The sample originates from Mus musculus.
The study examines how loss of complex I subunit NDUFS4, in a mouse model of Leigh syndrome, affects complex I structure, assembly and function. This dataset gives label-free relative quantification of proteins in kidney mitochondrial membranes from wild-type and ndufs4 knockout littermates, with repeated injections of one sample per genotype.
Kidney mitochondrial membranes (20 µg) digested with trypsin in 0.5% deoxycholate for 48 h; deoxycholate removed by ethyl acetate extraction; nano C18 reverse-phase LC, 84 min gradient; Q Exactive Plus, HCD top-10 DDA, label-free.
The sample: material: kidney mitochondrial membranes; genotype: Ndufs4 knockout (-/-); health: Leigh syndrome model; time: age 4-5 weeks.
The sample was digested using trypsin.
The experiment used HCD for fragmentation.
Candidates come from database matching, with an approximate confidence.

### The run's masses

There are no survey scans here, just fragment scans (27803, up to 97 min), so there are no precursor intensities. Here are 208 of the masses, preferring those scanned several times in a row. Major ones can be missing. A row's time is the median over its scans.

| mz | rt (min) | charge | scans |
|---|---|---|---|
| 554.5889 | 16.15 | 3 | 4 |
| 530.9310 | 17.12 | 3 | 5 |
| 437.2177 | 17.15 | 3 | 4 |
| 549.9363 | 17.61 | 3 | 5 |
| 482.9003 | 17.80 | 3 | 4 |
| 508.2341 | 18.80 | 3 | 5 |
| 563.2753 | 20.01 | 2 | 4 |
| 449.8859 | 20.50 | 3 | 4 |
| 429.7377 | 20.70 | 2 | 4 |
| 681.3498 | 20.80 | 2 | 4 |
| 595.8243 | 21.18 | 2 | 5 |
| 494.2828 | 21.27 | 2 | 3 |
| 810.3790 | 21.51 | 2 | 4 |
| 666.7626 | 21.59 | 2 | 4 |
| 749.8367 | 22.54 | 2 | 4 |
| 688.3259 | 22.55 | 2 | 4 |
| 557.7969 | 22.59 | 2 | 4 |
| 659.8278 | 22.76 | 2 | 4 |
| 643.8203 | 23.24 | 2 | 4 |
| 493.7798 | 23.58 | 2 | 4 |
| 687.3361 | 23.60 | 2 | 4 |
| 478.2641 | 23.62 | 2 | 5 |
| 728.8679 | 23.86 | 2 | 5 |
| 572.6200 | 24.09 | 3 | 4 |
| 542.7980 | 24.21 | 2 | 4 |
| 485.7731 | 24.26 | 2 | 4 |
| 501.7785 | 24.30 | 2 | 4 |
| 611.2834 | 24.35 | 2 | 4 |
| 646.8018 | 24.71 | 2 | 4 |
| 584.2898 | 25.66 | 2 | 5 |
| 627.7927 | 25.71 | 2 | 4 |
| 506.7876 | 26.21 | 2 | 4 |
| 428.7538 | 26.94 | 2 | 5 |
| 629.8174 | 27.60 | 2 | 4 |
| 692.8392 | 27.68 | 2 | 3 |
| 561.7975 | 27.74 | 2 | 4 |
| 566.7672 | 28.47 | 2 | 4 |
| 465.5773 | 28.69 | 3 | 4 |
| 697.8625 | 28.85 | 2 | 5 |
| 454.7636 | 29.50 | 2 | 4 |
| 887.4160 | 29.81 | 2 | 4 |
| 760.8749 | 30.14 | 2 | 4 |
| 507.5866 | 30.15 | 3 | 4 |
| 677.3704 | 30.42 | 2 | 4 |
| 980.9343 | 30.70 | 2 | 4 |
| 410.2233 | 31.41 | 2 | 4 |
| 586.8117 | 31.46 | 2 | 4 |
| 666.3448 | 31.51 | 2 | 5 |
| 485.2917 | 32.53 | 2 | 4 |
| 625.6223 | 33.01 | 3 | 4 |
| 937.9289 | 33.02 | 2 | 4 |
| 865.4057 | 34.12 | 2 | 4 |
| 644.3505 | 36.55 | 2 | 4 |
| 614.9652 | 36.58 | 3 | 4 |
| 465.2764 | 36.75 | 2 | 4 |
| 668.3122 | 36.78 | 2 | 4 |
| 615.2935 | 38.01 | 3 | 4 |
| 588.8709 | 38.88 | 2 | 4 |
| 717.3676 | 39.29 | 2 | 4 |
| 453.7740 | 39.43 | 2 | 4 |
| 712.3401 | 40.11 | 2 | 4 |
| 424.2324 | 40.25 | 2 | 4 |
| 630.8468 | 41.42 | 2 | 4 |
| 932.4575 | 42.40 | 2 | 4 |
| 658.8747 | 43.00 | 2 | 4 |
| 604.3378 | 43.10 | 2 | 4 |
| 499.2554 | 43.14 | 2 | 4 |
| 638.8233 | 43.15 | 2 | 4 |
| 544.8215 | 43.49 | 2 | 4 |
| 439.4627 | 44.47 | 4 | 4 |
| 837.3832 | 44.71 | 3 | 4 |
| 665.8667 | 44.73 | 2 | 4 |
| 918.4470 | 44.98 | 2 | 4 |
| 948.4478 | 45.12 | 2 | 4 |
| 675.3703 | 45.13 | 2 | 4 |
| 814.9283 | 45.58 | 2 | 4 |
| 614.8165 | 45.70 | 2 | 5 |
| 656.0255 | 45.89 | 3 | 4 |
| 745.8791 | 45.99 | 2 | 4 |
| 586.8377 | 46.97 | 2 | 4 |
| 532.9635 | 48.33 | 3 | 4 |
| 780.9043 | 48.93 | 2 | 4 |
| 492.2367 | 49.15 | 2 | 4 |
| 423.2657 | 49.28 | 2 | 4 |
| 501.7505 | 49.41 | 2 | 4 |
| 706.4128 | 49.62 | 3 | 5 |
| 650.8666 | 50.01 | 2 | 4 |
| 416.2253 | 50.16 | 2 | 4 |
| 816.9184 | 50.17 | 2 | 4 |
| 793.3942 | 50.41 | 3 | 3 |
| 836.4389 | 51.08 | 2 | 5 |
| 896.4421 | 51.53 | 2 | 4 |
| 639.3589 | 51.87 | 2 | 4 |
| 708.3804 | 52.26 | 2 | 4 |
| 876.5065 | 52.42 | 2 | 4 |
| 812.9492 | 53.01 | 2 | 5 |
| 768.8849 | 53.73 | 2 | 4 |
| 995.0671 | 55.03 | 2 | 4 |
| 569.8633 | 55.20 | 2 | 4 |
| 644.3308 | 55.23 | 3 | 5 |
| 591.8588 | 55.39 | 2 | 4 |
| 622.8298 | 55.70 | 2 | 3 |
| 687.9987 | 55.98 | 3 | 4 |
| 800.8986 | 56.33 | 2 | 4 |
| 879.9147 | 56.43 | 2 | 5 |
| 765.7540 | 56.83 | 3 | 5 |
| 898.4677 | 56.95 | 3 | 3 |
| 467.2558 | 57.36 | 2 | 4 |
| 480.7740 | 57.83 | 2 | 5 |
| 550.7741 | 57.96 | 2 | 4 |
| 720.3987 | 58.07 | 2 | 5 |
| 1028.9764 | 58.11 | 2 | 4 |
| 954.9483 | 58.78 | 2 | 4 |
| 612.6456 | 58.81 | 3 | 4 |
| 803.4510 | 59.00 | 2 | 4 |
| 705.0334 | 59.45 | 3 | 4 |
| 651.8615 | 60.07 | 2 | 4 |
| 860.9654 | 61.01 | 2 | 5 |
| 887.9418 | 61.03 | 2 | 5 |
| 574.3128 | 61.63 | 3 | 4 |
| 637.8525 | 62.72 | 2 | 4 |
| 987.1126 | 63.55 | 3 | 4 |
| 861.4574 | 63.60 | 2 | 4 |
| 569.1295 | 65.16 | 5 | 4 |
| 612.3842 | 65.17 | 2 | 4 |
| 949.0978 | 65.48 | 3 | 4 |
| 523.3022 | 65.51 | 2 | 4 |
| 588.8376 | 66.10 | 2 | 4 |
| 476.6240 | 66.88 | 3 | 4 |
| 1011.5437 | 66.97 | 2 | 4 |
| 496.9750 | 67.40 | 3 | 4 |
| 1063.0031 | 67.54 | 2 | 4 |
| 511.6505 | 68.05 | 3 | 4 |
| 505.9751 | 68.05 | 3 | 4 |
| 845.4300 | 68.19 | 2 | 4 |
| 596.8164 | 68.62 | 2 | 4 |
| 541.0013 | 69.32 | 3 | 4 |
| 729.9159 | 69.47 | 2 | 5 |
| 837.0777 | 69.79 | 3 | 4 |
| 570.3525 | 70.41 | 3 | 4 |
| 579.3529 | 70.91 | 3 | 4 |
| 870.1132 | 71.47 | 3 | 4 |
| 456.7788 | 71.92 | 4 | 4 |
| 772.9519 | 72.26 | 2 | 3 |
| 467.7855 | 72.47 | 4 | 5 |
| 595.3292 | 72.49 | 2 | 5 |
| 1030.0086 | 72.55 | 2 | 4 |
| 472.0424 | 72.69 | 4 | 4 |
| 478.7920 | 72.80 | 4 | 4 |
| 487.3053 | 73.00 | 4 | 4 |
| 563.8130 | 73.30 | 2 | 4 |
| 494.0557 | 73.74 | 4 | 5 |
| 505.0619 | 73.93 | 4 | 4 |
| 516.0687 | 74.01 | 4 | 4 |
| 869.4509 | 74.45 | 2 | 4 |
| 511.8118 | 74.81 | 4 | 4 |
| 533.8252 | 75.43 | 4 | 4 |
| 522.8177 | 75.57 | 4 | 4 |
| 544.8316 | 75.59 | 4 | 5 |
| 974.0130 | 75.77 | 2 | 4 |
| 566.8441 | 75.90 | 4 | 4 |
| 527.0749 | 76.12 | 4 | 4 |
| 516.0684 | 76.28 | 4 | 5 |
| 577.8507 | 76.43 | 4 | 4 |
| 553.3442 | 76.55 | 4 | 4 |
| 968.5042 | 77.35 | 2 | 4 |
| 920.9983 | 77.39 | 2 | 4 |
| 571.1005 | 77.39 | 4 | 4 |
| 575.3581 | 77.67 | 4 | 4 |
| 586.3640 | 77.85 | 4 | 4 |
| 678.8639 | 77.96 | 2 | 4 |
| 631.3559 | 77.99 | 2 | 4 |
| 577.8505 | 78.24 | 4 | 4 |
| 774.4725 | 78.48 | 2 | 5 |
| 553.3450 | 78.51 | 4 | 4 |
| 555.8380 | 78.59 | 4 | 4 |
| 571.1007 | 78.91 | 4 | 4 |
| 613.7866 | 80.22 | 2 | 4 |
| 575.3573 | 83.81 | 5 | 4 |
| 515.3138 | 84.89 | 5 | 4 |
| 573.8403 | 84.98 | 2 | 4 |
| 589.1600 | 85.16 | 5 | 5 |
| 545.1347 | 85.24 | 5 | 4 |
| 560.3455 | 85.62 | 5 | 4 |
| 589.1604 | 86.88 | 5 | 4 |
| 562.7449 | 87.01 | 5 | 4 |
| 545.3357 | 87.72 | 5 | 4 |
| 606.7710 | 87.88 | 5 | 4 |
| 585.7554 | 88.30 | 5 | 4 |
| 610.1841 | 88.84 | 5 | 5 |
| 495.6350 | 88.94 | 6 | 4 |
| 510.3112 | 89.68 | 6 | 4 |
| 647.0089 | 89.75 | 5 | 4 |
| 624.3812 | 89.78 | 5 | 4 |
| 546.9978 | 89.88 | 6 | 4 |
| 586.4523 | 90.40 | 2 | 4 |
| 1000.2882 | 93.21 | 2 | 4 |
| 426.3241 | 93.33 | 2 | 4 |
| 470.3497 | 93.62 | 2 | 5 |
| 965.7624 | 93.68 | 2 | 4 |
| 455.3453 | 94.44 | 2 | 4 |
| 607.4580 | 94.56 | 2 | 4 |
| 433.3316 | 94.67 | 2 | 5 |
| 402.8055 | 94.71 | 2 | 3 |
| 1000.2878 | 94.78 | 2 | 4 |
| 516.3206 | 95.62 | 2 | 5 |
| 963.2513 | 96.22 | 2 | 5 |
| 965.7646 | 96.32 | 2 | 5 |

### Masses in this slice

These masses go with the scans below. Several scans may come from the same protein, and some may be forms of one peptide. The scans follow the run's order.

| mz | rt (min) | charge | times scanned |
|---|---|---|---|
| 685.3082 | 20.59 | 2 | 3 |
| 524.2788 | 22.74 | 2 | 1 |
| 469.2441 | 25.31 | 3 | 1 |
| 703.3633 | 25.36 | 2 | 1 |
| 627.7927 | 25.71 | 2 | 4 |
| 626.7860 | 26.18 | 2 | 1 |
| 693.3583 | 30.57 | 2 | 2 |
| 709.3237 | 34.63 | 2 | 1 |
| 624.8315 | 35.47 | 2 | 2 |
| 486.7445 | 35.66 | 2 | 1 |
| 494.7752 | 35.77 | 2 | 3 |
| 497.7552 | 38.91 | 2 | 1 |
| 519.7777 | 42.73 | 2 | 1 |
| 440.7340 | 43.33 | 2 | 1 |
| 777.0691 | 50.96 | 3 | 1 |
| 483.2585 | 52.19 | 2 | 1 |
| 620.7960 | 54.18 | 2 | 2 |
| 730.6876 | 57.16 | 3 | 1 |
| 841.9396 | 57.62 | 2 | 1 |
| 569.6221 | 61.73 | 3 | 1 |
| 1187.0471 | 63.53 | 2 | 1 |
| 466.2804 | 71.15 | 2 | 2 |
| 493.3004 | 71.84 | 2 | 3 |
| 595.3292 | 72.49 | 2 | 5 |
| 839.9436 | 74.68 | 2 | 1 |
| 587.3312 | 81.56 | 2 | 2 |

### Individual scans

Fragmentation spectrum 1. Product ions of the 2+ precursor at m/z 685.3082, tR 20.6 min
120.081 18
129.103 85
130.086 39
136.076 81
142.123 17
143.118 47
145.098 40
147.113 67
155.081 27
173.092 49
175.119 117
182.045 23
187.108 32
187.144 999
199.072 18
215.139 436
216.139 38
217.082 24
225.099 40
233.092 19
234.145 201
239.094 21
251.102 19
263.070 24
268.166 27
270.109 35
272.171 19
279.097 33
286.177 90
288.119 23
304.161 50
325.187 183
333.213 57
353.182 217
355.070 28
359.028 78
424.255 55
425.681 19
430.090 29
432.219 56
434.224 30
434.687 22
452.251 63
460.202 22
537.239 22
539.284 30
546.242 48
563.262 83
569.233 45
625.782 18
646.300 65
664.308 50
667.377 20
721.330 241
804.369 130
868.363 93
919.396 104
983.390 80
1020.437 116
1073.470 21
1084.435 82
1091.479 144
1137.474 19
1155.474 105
Fragment annotation: 175.119 y1 +R; 304.161 y2 +E; 432.219 y3 +Q; 563.262 y4 +M; 664.308 y5 +T; 721.330 y6 +G; 868.363 y7 +M(+15.99); 434.687 y7^2; 983.390 y8 +D; 1084.435 y9 +T; 1155.474 y10 +A; 215.139 b2 +TL; 286.177 b3 +A; 646.300 y5-H2O; 804.369 y7-CH4SO; 425.681 y7-H2O^2; 919.396 y8-CH4SO; 1020.437 y9-CH4SO; 1091.479 y10-CH4SO; 1137.474 y10-H2O; 569.233 y10-H2O^2; 625.782 y11-H2O^2; 268.166 b3-H2O; 187.144 a2; 145.098 internal AT-CO; 155.081 internal AT-H2O; 173.092 internal AT; 199.072 internal TD-H2O; 217.082 internal TD; 263.070 internal DM(+15.99); 270.109 internal ATD-H2O; 288.119 internal ATD
ID: TLATDM(+15.99)GTMQER
Assignment confidence: 0.99

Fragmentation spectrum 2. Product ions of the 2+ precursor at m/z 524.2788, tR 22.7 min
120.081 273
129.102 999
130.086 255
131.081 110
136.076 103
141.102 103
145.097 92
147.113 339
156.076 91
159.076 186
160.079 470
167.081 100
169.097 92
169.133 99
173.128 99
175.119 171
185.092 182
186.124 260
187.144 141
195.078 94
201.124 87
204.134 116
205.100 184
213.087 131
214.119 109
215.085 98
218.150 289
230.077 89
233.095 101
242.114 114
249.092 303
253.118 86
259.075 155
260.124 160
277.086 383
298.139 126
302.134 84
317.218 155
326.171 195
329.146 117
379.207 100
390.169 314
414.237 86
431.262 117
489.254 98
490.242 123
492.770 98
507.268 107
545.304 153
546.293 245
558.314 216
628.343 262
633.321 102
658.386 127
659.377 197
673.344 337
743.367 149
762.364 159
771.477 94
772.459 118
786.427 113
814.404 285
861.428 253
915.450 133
Fragment annotation: 147.113 y1 +K; 218.150 y2 +A; 317.218 y3 +V; 431.262 y4 +N; 545.304 y5 +N; 658.386 y6 +I; 771.477 y7 +L; 277.086 b2 +M(+15.99)E; 390.169 b3 +L; 129.102 y1-H2O; 130.086 y1-NH3; 201.124 y2-NH3; 414.237 y4-NH3; 213.087 b2-CH4SO; 259.075 b2-H2O; 326.171 b3-CH4SO; 249.092 a2
ID: M(+15.99)ELINNVAK
Assignment confidence: 0.99

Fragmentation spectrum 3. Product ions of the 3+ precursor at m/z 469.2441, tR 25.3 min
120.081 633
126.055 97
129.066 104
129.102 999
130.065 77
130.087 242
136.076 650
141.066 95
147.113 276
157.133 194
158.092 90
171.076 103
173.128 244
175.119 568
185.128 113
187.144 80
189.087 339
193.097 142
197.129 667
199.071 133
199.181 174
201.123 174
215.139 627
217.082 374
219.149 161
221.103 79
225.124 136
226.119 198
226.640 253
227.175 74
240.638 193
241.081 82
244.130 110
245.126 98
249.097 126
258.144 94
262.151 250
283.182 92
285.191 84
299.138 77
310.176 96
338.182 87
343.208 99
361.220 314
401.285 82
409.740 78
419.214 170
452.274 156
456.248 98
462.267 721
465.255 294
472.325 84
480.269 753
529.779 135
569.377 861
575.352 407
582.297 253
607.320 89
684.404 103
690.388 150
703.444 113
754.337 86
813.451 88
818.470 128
Fragment annotation: 175.119 y1 +R; 262.151 y2 +S; 361.220 y3 +V; 462.267 y4 +T; 575.352 y5 +L; 703.444 y6 +K; 818.470 y7 +D; 409.740 y7^2; 582.297 y10^2 +SEE; 158.092 y1-NH3; 245.126 y2-NH3; 343.208 y3-H2O; 465.255 y8-H2O^2; 529.779 y9-H2O^2; 225.124 b2-H2O; 215.139 a2
ID: ELSEEDKLTVSR
Assignment confidence: 0.99

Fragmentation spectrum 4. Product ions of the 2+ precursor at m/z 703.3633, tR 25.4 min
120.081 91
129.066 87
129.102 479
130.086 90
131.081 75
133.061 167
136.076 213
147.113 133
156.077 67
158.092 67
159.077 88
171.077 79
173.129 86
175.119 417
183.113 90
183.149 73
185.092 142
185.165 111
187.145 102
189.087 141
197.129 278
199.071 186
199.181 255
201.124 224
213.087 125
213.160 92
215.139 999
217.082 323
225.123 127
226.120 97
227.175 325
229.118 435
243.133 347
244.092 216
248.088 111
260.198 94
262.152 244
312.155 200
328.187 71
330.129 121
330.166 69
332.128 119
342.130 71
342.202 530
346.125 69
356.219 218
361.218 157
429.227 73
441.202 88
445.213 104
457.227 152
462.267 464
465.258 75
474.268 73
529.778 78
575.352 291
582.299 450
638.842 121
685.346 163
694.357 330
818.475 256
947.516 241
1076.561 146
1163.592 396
Same neutral mass as scan 3, at another charge and at about the same time. Shared peaks include scan 3's y1, y2, y3, y4, y5, y7 and y10^2.
Fragment annotation: 175.119 y1 +R; 262.152 y2 +S; 361.218 y3 +V; 462.267 y4 +T; 575.352 y5 +L; 818.475 y7 +DK; 947.516 y8 +E; 1076.561 y9 +E; 1163.592 y10 +S; 582.299 y10^2; 638.842 y11^2 +L; 243.133 b2 +EL; 330.166 b3 +S; 158.092 y1-NH3; 465.258 y8-H2O^2; 529.778 y9-H2O^2; 225.123 b2-H2O; 312.155 b3-H2O; 441.202 b4-H2O; 215.139 a2; 694.357 prec-H2O^2; 173.129 internal LS-CO; 183.113 internal LS-H2O; 189.087 internal SE-CO; 199.071 internal SE-H2O; 201.124 internal LS; 217.082 internal SE; 346.125 internal SEE
ID: ELSEEDKLTVSR
Assignment confidence: 0.99

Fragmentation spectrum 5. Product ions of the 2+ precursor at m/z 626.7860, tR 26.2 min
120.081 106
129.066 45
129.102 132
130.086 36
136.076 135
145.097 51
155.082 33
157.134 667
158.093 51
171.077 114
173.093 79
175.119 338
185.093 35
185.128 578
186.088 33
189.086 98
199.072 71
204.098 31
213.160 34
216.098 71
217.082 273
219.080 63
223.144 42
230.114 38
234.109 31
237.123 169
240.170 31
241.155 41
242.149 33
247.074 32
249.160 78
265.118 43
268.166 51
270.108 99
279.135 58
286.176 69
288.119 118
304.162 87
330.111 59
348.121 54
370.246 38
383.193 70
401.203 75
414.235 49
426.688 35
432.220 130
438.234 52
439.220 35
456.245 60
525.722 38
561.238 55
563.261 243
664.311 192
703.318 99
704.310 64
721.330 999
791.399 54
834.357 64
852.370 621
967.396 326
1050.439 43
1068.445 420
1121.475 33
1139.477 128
Compared with scan 1, the neutral mass is about 117.04 Da lighter. The peaks in common include that scan's y1, y2, y3, y4, y5 and y6. Shifted by that mass: scan 1's y9 to 967.396 (y8 here).
Fragment annotation: 175.119 y1 +R; 304.162 y2 +E; 432.220 y3 +Q; 563.261 y4 +M; 664.311 y5 +T; 721.330 y6 +G; 852.370 y7 +M; 426.688 y7^2; 967.396 y8 +D; 1068.445 y9 +T; 1139.477 y10 +A; 185.128 b2 +LA; 286.176 b3 +T; 401.203 b4 +D; 158.093 y1-NH3; 703.318 y6-H2O; 704.310 y6-NH3; 834.357 y7-H2O; 1050.439 y9-H2O; 525.722 y9-H2O^2; 1121.475 y10-H2O; 561.238 y10-H2O^2; 268.166 b3-H2O; 383.193 b4-H2O; 157.134 a2; 145.097 internal AT-CO; 155.082 internal AT-H2O; 173.093 internal AT; 189.086 internal TD-CO; 199.072 internal TD-H2O; 217.082 internal TD; 219.080 internal DM-CO; 247.074 internal DM; 270.108 internal ATD-H2O; 288.119 internal ATD; 330.111 internal TDM-H2O; 348.121 internal TDM
ID: LATDMGTMQER
Assignment confidence: 0.99

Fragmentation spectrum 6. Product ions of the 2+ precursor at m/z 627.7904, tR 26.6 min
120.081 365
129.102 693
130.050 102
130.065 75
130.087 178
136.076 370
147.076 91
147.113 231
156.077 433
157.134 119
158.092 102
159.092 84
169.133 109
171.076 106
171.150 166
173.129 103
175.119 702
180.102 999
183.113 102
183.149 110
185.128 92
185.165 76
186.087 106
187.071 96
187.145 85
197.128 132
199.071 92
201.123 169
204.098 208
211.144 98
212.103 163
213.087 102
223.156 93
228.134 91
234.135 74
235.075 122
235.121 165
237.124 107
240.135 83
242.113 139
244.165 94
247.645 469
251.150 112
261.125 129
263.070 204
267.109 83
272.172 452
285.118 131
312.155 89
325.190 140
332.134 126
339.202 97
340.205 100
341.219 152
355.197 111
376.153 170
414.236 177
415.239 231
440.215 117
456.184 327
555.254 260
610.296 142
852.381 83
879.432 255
Fragment annotation: 156.077 y1 +H; 285.118 y2 +E; 456.184 y4 +GN; 555.254 y5 +V; 879.432 y8 +PNI; 440.215 y8^2; 261.125 b2 +IM(+15.99); 376.153 b3 +D; 267.109 y2-H2O; 197.128 b2-CH4SO; 312.155 b3-CH4SO
ID: IM(+15.99)DPNIVGNEH
Assignment confidence: 0.99

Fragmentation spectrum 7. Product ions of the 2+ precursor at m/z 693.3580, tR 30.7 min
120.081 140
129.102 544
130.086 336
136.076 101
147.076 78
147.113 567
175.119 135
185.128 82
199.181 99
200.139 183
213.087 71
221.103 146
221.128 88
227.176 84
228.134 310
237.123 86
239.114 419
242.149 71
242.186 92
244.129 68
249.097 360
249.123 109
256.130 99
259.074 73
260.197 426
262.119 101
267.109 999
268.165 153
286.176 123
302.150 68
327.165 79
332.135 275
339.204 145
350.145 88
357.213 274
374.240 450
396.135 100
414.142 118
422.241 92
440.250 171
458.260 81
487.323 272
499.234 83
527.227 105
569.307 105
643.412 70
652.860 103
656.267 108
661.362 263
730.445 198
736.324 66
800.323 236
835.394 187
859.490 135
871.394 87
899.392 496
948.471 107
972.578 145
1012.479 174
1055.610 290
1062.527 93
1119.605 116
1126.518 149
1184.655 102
Fragment annotation: 147.113 y1 +K; 260.197 y2 +L; 374.240 y3 +N; 487.323 y4 +I; 643.412 y6 +GV; 730.445 y7 +S; 859.490 y8 +E; 972.578 y9 +I; 1119.605 y10 +M(+15.99); 267.109 b2 +HE; 414.142 b3 +M(+15.99); 527.227 b4 +I; 656.267 b5 +E; 800.323 b7 +SG; 899.392 b8 +V; 1012.479 b9 +I; 1126.518 b10 +N; 129.102 y1-H2O; 130.086 y1-NH3; 242.186 y2-H2O; 357.213 y3-NH3; 1055.610 y10-CH4SO; 1184.655 y11-CH4SO; 249.097 b2-H2O; 350.145 b3-CH4SO; 396.135 b3-H2O; 736.324 b7-CH4SO; 835.394 b8-CH4SO; 1062.527 b10-CH4SO; 239.114 a2; 499.234 a4; 871.394 a8; 661.362 prec-CH4SO^2; 200.139 internal IN-CO; 228.134 internal IN; 244.129 internal SGV
ID: HEM(+15.99)IESGVINLK
Assignment confidence: 0.99

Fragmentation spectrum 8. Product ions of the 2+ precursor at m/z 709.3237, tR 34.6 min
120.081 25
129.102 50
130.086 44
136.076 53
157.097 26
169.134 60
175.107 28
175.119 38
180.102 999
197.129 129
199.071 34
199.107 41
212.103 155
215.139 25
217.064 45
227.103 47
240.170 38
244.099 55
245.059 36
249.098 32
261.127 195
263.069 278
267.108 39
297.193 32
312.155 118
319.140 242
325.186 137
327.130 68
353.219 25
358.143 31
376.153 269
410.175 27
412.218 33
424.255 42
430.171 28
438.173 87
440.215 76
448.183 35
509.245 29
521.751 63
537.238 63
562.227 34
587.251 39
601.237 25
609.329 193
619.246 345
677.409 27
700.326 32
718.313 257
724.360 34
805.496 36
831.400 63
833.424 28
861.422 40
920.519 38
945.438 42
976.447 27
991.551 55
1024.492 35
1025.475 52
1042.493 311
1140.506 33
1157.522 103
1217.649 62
Against scan 6, the neutral mass is about 163.07 Da heavier. The peaks in common include that scan's b2 and b3. Moved by the same mass: that scan's y1 to 319.140 (y2 here), y2 to 448.183 (y3 here), y4 to 619.246 (y5 here), y5 to 718.313 (y6 here), y8 to 1042.493 (y9 here).
Fragment annotation: 319.140 y2 +HY; 448.183 y3 +E; 562.227 y4 +N; 619.246 y5 +G; 718.313 y6 +V; 831.400 y7 +I; 945.438 y8 +N; 1042.493 y9 +P; 521.751 y9^2; 1157.522 y10 +D; 261.127 b2 +IM(+15.99); 376.153 b3 +D; 587.251 b5 +PN; 700.326 b6 +I; 430.171 y3-H2O; 601.237 y5-H2O; 1024.492 y9-H2O; 1025.475 y9-NH3; 197.129 b2-CH4SO; 312.155 b3-CH4SO; 358.143 b3-H2O; 325.186 internal PNI; 327.130 internal DPN; 424.255 internal PNIV; 438.173 internal GNEH; 440.215 internal DPNI; 136.076 imm Y
ID: IM(+15.99)DPNIVGNEHY
Assignment confidence: 0.99

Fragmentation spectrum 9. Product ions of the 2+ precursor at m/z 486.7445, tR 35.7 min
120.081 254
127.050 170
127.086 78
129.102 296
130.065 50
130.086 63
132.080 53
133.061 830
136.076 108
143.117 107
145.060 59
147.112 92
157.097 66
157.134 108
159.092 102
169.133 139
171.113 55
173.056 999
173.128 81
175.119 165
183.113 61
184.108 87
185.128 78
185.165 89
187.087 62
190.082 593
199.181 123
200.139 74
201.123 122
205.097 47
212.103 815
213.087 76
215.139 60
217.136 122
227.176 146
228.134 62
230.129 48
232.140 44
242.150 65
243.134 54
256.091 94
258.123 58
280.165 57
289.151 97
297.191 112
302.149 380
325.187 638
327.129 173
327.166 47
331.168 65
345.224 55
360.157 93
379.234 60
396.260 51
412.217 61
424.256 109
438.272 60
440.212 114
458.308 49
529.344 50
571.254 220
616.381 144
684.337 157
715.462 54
Fragment annotation: 133.061 y1 +N; 190.082 y2 +G; 289.151 y3 +V; 360.157 b3 +IMD; 571.254 b5 +PN; 684.337 b6 +I; 173.056 y2-NH3; 217.136 a2; 325.187 internal PNI; 327.129 internal DPN; 424.256 internal PNIV; 440.212 internal DPNI
ID: IMDPNIVGN
Assignment confidence: 0.98

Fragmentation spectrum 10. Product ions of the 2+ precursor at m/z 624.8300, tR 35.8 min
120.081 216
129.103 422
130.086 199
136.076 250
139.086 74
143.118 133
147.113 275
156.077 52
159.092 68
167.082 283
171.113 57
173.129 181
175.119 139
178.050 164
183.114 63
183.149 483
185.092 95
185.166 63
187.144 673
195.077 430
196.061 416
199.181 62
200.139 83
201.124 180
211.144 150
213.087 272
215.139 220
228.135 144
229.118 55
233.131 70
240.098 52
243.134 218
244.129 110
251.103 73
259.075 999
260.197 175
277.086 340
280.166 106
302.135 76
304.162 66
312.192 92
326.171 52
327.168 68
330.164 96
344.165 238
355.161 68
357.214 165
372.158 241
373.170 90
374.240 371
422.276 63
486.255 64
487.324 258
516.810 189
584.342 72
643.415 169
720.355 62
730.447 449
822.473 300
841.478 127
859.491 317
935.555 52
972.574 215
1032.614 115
Against scan 7, the neutral mass is about 137.06 Da lighter. The peaks in common include that scan's y1, y2, y3, y4, y6, y7, y8 and y9. Moved by the same mass: that scan's b3 to 277.086 (b2 here).
Fragment annotation: 147.113 y1 +K; 260.197 y2 +L; 374.240 y3 +N; 487.324 y4 +I; 643.415 y6 +GV; 730.447 y7 +S; 859.491 y8 +E; 972.574 y9 +I; 277.086 b2 +EM(+15.99); 129.103 y1-H2O; 130.086 y1-NH3; 357.214 y3-NH3; 841.478 y8-H2O; 213.087 b2-CH4SO; 259.075 b2-H2O; 326.171 b3-CH4SO; 372.158 b3-H2O; 244.129 internal SGV; 330.164 internal IES; 373.170 internal ESGV
ID: EM(+15.99)IESGVINLK
Assignment confidence: 0.99

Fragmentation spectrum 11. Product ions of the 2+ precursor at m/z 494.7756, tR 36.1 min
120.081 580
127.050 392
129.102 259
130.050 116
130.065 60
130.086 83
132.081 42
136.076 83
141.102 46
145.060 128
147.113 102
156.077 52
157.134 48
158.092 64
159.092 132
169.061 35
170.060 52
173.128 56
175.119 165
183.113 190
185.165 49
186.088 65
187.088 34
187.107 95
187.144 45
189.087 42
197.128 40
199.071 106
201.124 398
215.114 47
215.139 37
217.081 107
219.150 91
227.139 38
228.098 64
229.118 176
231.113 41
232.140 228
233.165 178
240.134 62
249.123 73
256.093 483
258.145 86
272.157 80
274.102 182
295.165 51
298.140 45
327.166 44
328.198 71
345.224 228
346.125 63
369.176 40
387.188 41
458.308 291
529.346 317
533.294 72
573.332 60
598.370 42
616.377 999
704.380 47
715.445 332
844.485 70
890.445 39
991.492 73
Fragment annotation: 175.119 y1 +R; 232.140 y2 +G; 345.224 y3 +L; 458.308 y4 +L; 529.346 y5 +A; 616.377 y6 +S; 715.445 y7 +V; 844.485 y8 +E; 145.060 b2 +GS; 274.102 b3 +E; 158.092 y1-NH3; 215.114 y2-NH3; 328.198 y3-NH3; 598.370 y6-H2O; 127.050 b2-H2O; 256.093 b3-H2O; 187.107 internal VS; 189.087 internal SE-CO; 199.071 internal SE-H2O; 201.124 internal EV-CO; 217.081 internal SE; 229.118 internal EV; 240.134 internal VSA-H2O; 258.145 internal VSA; 387.188 internal EVSA
ID: GSEVSALLGR
Assignment confidence: 0.99

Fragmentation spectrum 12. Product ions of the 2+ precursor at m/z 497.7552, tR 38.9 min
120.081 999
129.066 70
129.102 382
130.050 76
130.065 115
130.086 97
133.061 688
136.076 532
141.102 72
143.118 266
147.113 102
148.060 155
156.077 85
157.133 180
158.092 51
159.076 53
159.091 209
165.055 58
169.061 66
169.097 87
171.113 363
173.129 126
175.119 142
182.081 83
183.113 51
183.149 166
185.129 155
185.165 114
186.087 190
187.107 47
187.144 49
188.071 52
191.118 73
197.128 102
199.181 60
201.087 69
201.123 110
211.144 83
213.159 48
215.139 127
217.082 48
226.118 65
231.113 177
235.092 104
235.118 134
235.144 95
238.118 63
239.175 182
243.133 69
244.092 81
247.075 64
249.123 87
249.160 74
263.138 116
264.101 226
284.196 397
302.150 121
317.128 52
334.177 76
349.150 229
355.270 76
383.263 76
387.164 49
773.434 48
Fragment annotation: 133.061 y1 +N; 264.101 y2 +M; 171.113 b2 +VA; 284.196 b3 +L; 383.263 b4 +V; 247.075 y2-NH3; 143.118 a2; 355.270 a4; 317.128 internal GQM; 349.150 internal YGQ; 136.076 imm Y
ID: VALVYGQMN
Assignment confidence: 0.98

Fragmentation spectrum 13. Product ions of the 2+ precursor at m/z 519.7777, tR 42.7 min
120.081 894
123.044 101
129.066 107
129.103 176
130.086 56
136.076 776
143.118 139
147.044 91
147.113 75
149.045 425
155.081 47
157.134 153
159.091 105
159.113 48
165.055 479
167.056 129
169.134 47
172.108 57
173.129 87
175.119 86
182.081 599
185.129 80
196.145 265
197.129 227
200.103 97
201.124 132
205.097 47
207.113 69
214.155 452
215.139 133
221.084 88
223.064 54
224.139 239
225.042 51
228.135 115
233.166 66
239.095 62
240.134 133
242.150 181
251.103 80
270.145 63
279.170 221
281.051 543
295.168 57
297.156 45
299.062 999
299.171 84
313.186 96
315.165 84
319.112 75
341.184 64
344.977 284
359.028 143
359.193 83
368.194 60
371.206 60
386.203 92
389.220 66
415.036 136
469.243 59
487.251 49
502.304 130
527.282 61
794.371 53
Fragment annotation: 182.081 y1 +Y; 295.168 y2 +I; 359.193 b4; 240.134 b3-H2O; 341.184 b4-H2O; 527.282 b6-H2O; 136.076 imm Y
ID: GSITSVQAIY
Assignment confidence: 0.75

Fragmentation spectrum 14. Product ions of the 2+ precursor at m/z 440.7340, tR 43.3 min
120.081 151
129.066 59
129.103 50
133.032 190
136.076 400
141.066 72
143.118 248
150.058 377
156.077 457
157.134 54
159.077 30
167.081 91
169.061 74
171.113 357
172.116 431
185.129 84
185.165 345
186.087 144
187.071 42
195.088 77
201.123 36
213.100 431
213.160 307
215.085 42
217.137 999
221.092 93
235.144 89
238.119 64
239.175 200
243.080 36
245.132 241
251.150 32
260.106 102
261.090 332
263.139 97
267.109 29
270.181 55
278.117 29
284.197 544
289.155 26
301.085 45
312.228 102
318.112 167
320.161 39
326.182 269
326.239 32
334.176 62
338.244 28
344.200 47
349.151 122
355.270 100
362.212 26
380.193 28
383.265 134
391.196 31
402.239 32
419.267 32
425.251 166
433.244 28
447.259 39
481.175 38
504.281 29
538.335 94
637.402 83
Compared with scan 12, this peptide measures about 114.04 Da lighter. The peaks in common include scan 12's b2, b3 and b4. Moved by the same mass: that scan's y2 to 150.058 (y1 here).
Fragment annotation: 150.058 y1 +M; 278.117 y2 +Q; 171.113 b2 +VA; 284.197 b3 +L; 383.265 b4 +V; 260.106 y2-H2O; 261.090 y2-NH3; 318.112 y3-NH3; 481.175 y4-NH3; 143.118 a2; 355.270 a4; 320.161 internal VYG; 349.151 internal YGQ; 433.244 internal LVYG; 447.259 internal ALVY; 136.076 imm Y
ID: VALVYGQM
Assignment confidence: 0.98

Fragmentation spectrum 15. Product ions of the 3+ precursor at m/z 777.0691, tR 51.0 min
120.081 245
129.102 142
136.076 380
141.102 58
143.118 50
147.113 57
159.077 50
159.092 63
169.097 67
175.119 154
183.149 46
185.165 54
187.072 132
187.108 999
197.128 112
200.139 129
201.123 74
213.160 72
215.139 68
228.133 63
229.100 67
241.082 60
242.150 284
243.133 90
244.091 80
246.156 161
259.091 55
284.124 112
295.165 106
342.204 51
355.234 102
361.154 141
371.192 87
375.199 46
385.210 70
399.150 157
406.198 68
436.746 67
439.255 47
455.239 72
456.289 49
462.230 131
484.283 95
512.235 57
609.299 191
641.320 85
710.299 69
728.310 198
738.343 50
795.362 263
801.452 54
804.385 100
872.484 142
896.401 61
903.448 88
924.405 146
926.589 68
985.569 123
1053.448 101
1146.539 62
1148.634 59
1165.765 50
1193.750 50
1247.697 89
Fragment annotation: 187.108 y2 +PA; 801.452 b8; 872.484 b9 +A; 436.746 b9^2; 985.569 b10 +I; 1148.634 b11 +Y; 1247.697 b12 +V; 896.401 y9-H2O; 169.097 b2-NH3; 484.283 b10-H2O^2; 284.124 internal PAD; 399.150 internal PADD; 512.235 internal PADDL; 136.076 imm Y
ID: KGSITSVQAIYVPADDLTDPAPA
Assignment confidence: 0.90

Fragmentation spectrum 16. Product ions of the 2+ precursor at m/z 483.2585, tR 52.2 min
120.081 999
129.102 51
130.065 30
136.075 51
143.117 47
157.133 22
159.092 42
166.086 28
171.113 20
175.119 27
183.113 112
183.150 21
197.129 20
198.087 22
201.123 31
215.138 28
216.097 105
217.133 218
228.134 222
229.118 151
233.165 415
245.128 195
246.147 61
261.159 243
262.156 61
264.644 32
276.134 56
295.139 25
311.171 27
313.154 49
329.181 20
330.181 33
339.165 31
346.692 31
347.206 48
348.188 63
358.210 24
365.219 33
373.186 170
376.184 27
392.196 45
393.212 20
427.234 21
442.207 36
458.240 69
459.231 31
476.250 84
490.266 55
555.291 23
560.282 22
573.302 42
Fragment annotation: 246.147 y2 +QV; 393.212 y3 +F; 490.266 y4 +P; 261.159 b2 +FL; 348.188 b3 +S; 476.250 b4 +Q; 573.302 b5 +P; 228.134 y2-H2O; 229.118 y2-NH3; 376.184 y3-NH3; 330.181 b3-H2O; 458.240 b4-H2O; 555.291 b5-H2O; 233.165 a2; 183.113 internal LS-H2O; 198.087 internal SQ-H2O; 201.123 internal LS; 216.097 internal SQ; 217.133 internal PF-CO; 245.128 internal PF; 276.134 internal FQ; 311.171 internal LSQ-H2O; 329.181 internal LSQ; 373.186 internal QPF; 120.081 imm F
ID: FLSQPFQV
Assignment confidence: 0.98

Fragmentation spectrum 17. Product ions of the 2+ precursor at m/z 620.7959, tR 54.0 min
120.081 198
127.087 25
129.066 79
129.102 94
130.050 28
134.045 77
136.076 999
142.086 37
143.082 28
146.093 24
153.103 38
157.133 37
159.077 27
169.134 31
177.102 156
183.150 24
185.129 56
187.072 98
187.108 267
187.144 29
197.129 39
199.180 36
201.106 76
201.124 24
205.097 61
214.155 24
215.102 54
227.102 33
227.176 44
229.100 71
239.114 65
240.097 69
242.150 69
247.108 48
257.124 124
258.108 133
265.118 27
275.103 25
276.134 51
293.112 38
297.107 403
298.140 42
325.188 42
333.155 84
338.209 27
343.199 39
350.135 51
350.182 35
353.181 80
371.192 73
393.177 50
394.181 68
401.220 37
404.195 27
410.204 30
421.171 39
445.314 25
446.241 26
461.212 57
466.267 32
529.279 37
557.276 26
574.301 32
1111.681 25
Fragment annotation: 134.045 y1 +D; 297.107 y2 +Y; 205.097 b2 +GF; 333.155 b3 +Q; 461.212 b4 +Q; 574.301 b5 +I; 557.276 b5-NH3; 177.102 a2; 129.066 internal AG; 157.133 internal LA-CO; 159.077 internal GE-CO; 185.129 internal LA; 187.072 internal GE; 199.180 internal IL-CO; 214.155 internal QI-CO; 227.176 internal IL; 240.097 internal AGE-H2O; 242.150 internal QI; 257.124 internal QQ; 258.108 internal AGE; 265.118 internal EY-CO; 275.103 internal EY-H2O; 276.134 internal FQ; 293.112 internal EY; 350.135 internal GEY; 371.192 internal LAGE; 404.195 internal FQQ; 421.171 internal AGEY; 120.081 imm F; 136.076 imm Y
ID: GFQQILAGEYD
Assignment confidence: 0.99

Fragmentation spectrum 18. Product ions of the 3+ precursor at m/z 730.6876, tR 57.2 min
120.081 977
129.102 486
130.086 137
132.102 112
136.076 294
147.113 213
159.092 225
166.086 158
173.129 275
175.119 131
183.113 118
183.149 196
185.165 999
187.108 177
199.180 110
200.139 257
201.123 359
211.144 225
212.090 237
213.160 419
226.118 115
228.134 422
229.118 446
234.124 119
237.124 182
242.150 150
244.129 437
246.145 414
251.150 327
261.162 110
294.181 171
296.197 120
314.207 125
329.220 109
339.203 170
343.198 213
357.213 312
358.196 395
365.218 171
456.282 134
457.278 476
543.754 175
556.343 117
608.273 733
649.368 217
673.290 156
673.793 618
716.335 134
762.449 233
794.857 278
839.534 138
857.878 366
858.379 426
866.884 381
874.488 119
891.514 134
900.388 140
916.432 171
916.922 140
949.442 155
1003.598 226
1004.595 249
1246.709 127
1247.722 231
Fragment annotation: 132.102 y1 +L; 246.145 y2 +N; 673.290 b6; 949.442 b8 +LY; 543.754 b9^2 +H; 608.273 b10^2 +E; 673.793 b11^2 +M; 794.857 b13^2 +IE; 866.884 b15^2 +SG; 228.134 y2-H2O; 229.118 y2-NH3; 857.878 b15-H2O^2; 858.379 b15-NH3^2; 226.118 internal SGV-H2O; 244.129 internal SGV; 357.213 internal SGVI; 136.076 imm Y
ID: TREGNDLYHEMIESGVINL
Assignment confidence: 0.99

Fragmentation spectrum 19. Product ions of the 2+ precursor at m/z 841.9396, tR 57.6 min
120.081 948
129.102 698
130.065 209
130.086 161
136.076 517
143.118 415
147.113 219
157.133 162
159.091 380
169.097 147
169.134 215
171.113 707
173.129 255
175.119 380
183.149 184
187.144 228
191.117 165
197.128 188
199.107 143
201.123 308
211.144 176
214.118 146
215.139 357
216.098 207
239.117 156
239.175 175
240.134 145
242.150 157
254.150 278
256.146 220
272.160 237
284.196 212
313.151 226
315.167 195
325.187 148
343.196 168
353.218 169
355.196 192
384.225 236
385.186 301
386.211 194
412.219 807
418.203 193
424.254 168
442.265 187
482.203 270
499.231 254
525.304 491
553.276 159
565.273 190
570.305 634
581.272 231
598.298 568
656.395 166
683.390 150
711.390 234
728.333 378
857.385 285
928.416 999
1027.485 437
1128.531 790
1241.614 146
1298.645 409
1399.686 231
Fragment annotation: 418.203 y3 +RDQ; 565.273 y4 +F; 728.333 y5 +Y; 857.385 y6 +E; 928.416 y7 +A; 1027.485 y8 +V; 1128.531 y9 +T; 1241.614 y10 +L; 1298.645 y11 +G; 1399.686 y12 +T; 171.113 b2 +VA; 284.196 b3 +L; 442.265 b5 +TG; 656.395 b7 +LT; 711.390 b13^2; 424.254 b5-H2O; 143.118 a2; 254.150 internal LTG-H2O; 272.160 internal LTG; 343.196 internal ALTG; 120.081 imm F; 136.076 imm Y
ID: VALTGLTVAEYFRDQ
Assignment confidence: 0.99

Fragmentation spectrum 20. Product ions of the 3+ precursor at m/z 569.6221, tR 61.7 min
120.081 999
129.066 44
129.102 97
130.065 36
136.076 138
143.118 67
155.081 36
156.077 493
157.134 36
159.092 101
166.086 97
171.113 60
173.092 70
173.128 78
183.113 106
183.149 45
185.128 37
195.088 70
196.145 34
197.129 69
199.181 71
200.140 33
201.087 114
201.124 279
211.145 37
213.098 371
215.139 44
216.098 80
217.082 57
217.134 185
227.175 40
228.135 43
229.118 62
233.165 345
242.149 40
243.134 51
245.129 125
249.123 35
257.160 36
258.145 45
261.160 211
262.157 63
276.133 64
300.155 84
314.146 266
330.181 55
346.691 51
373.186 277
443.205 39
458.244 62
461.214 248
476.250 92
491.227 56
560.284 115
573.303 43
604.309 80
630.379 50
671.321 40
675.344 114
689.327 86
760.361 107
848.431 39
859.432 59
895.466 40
Relative to scan 16, the neutral mass is about 741.34 Da heavier. Recurring here: scan 16's b2, b4 and b5.
Fragment annotation: 156.077 y1 +H; 213.098 y2 +G; 314.146 y3 +T; 461.214 y4 +F; 560.284 y5 +V; 689.327 y6 +E; 760.361 y7 +A; 859.432 y8 +V; 261.160 b2 +FL; 476.250 b4 +SQ; 573.303 b5 +P; 848.431 b7 +FQ; 195.088 y2-H2O; 443.205 y4-H2O; 671.321 y6-H2O; 330.181 b3-H2O; 458.244 b4-H2O; 233.165 a2; 143.118 internal VA-CO; 171.113 internal VA; 173.092 internal AE-CO; 173.128 internal LS-CO; 183.113 internal LS-H2O; 200.140 internal QV-CO; 201.087 internal AE; 201.124 internal LS; 216.098 internal SQ; 217.134 internal PF-CO; 228.135 internal QV; 229.118 internal EV; 245.129 internal PF; 249.123 internal FT; 276.133 internal FQ; 300.155 internal VAE; 373.186 internal QPF; 120.081 imm F
ID: FLSQPFQVAEVFTGH
Assignment confidence: 0.99

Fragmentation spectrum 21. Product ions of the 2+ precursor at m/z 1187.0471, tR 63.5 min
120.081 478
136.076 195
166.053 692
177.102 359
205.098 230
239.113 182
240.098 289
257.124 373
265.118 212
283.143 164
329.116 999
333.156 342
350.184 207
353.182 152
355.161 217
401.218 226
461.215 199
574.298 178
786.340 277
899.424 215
Compared with scan 17, this peptide measures about 1132.50 Da heavier. The peaks in common include that scan's b2, b3, b4 and b5.
Fragment annotation: 166.053 y1 +M(+15.99); 329.116 y2 +Y; 205.098 b2 +GF; 333.156 b3 +Q; 461.215 b4 +Q; 574.298 b5 +I; 265.118 y2-CH4SO; 177.102 a2; 257.124 internal QQ; 355.161 internal PEQ; 120.081 imm F; 136.076 imm Y
ID: GFQQILAGEYDHLPEQAFYM(+15.99)
Assignment confidence: 0.90

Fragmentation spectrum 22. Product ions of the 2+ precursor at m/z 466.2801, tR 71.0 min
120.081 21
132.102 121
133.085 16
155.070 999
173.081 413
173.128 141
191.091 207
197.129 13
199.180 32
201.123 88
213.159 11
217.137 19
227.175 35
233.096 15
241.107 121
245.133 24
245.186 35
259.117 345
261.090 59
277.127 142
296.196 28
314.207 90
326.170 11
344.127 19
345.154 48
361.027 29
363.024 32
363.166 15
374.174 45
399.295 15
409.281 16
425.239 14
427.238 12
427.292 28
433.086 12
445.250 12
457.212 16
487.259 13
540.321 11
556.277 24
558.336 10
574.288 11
Fragment annotation: 132.102 y1 +I; 245.186 y2 +L; 201.123 b2 +TV; 314.207 b3 +L; 427.292 b4 +I; 558.336 b5 +M; 227.175 y2-H2O; 487.259 y4-H2O; 296.196 b3-H2O; 409.281 b4-H2O; 540.321 b5-H2O; 173.128 a2; 399.295 a4
ID: TVLIMELI
Assignment confidence: 0.99

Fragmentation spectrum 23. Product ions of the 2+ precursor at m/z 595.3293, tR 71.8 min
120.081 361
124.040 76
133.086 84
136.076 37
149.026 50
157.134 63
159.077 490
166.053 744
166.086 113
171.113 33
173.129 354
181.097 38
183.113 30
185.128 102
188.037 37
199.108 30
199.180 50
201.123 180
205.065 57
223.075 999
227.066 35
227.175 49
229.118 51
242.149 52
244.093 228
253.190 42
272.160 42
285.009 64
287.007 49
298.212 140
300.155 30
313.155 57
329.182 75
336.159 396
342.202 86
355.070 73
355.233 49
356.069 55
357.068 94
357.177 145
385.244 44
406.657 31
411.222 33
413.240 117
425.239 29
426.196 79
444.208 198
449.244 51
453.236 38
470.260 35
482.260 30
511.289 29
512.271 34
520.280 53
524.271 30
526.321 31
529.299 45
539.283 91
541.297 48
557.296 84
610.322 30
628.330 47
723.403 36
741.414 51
Fragment annotation: 166.053 y1 +M(+15.99); 223.075 y2 +G; 336.159 y3 +L; 449.244 y4 +I; 520.280 y5 +A; 201.123 b2 +SL; 329.182 b3 +Q; 444.208 b4 +D; 557.296 b5 +I; 741.414 b7 +IA; 159.077 y2-CH4SO; 205.065 y2-H2O; 272.160 y3-CH4SO; 385.244 y4-CH4SO; 183.113 b2-H2O; 426.196 b4-H2O; 539.283 b5-H2O; 723.403 b7-H2O; 173.129 a2; 529.299 a5; 157.134 internal IA-CO; 171.113 internal LG; 185.128 internal IA; 199.180 internal II-CO; 227.175 internal II; 229.118 internal DI; 242.149 internal LQ; 244.093 internal QD; 298.212 internal IIA; 342.202 internal DII; 355.233 internal AILG; 357.177 internal LQD; 413.240 internal DIIA; 470.260 internal LQDI
ID: SLQDIIAILGM(+15.99)
Assignment confidence: 0.99

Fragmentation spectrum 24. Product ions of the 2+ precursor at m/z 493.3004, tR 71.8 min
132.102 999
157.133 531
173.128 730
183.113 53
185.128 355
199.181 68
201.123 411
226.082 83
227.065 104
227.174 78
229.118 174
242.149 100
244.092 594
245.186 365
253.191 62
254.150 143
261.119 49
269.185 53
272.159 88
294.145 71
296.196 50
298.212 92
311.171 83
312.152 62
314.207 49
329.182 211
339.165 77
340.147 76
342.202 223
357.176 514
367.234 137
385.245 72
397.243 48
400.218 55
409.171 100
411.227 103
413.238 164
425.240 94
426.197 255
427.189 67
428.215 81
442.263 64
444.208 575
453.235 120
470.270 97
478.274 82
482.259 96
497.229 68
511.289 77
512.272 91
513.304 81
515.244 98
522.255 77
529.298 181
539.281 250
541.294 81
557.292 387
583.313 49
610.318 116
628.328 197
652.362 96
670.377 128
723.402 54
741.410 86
Relative to scan 23, the neutral mass is about 204.06 Da lighter. Shared peaks include scan 23's b2, b3, b4, b5 and b7. Moved by the same mass: scan 23's y3 to 132.102 (y1 here), y4 to 245.186 (y2 here).
Fragment annotation: 132.102 y1 +L; 245.186 y2 +I; 201.123 b2 +SL; 329.182 b3 +Q; 444.208 b4 +D; 557.292 b5 +I; 670.377 b6 +I; 741.410 b7 +A; 227.174 y2-H2O; 298.212 y3-H2O; 183.113 b2-H2O; 311.171 b3-H2O; 312.152 b3-NH3; 426.197 b4-H2O; 539.281 b5-H2O; 652.362 b6-H2O; 723.402 b7-H2O; 173.128 a2; 529.298 a5; 157.133 internal IA-CO; 185.128 internal IA; 229.118 internal DI; 242.149 internal LQ; 244.092 internal QD; 342.202 internal DII; 357.176 internal LQD; 413.238 internal DIIA
ID: SLQDIIAIL
Assignment confidence: 0.99

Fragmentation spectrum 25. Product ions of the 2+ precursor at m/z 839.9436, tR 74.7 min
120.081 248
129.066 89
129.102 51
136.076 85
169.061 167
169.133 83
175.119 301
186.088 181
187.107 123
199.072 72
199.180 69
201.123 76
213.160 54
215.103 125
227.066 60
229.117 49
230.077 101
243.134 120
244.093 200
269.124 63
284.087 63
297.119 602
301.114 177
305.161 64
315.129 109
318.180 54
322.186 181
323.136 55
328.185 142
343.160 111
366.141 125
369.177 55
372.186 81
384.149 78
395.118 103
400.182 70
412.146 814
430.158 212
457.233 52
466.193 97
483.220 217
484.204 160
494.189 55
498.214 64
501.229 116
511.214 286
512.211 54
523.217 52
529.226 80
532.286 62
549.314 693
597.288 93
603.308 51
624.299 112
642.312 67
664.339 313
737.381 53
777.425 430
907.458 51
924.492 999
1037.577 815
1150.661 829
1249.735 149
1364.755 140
Fragment annotation: 175.119 y1 +R; 322.186 y2 +F; 549.314 y4 +NI; 664.339 y5 +D; 777.425 y6 +I; 924.492 y7 +F; 1037.577 y8 +L; 1150.661 y9 +L; 1249.735 y10 +V; 1364.755 y11 +D; 315.129 b3 +EGQ; 430.158 b4 +D; 529.226 b5 +V; 642.312 b6 +L; 305.161 y2-NH3; 532.286 y4-NH3; 907.458 y7-NH3; 169.061 b2-H2O; 297.119 b3-H2O; 412.146 b4-H2O; 511.214 b5-H2O; 624.299 b6-H2O; 737.381 b7-H2O; 501.229 a5; 186.088 internal GQ; 187.107 internal DV-CO; 201.123 internal ID-CO; 213.160 internal VL; 215.103 internal DV; 229.117 internal ID; 230.077 internal DN; 244.093 internal QD; 301.114 internal GQD; 328.185 internal DVL; 343.160 internal QDV; 400.182 internal GQDV; 120.081 imm F
ID: EGQDVLLFIDNIFR
Assignment confidence: 0.99

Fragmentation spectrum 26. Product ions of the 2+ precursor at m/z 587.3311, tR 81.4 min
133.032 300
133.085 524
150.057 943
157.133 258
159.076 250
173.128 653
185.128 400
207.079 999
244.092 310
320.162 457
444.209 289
Relative to scan 23, the neutral mass is about 16.00 Da lighter. Shared peaks include scan 23's b4. Moved by the same mass: that scan's y1 to 150.057, y2 to 207.079, y3 to 320.162.
Fragment annotation: 150.057 y1 +M; 207.079 y2 +G; 320.162 y3 +L; 444.209 b4; 173.128 a2; 157.133 internal IA-CO; 185.128 internal IA; 244.092 internal QD
ID: SLQDIIAILGM
Assignment confidence: 0.90

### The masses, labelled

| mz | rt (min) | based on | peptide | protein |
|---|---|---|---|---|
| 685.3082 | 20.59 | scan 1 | TLATDM(+15.99)GTMQER | Atp5f1b |
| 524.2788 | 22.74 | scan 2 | M(+15.99)ELINNVAK | Atp5f1b |
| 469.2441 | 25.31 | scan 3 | ELSEEDKLTVSR | Atp5f1b |
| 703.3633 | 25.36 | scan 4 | ELSEEDKLTVSR | Atp5f1b |
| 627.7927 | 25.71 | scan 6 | IM(+15.99)DPNIVGNEH | Atp5f1b |
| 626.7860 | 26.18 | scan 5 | LATDMGTMQER | Atp5f1b |
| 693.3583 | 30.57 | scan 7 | HEM(+15.99)IESGVINLK | Atp5f1b |
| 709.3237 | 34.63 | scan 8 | IM(+15.99)DPNIVGNEHY | Atp5f1b |
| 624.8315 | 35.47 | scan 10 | EM(+15.99)IESGVINLK | Atp5f1b |
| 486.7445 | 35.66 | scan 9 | IMDPNIVGN | Atp5f1b |
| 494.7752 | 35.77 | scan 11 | GSEVSALLGR | Atp5f1b |
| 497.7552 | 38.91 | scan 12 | VALVYGQMN | Atp5f1b |
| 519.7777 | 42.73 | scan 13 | GSITSVQAIY (uncertain) | Atp5f1b, if the peptide is right |
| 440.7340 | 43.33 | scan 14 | VALVYGQM | Atp5f1b |
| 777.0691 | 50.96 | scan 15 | KGSITSVQAIYVPADDLTDPAPA | Atp5f1b |
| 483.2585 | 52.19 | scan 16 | FLSQPFQV | Atp5f1b |
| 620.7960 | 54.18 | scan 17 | GFQQILAGEYD | Atp5f1b |
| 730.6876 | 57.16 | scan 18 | TREGNDLYHEMIESGVINL | Atp5f1b |
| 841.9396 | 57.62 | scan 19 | VALTGLTVAEYFRDQ | Atp5f1b |
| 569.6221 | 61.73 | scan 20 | FLSQPFQVAEVFTGH | Atp5f1b |
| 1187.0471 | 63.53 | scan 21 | GFQQILAGEYDHLPEQAFYM(+15.99) | Atp5f1b |
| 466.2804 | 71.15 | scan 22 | TVLIMELI | Atp5f1b |
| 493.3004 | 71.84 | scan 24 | SLQDIIAIL | Atp5f1b |
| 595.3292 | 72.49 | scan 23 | SLQDIIAILGM(+15.99) | Atp5f1b |
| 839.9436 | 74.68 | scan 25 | EGQDVLLFIDNIFR | Atp5f1b |
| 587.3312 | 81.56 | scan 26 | SLQDIIAILGM | Atp5f1b |

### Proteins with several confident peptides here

- Scans 1, 2, 3, 4, 5, 6, 7, 8, 9, 10, 11, 12, 14, 15, 16, 17, 18, 19, 20, 21, 22, 23, 24, 25 and 26: 23 peptides of ATP synthase F(1) complex catalytic subunit beta, mitochondrial (Atp5f1b, P56480). These scans cover residues 213-225, 240-259, 265-273, 282-310, 315-324, 334-345, 351-373, 407-418, 433-443, 445-456, 463-477 and 490-509 of its 529 residues. Scan 13 may belong here too.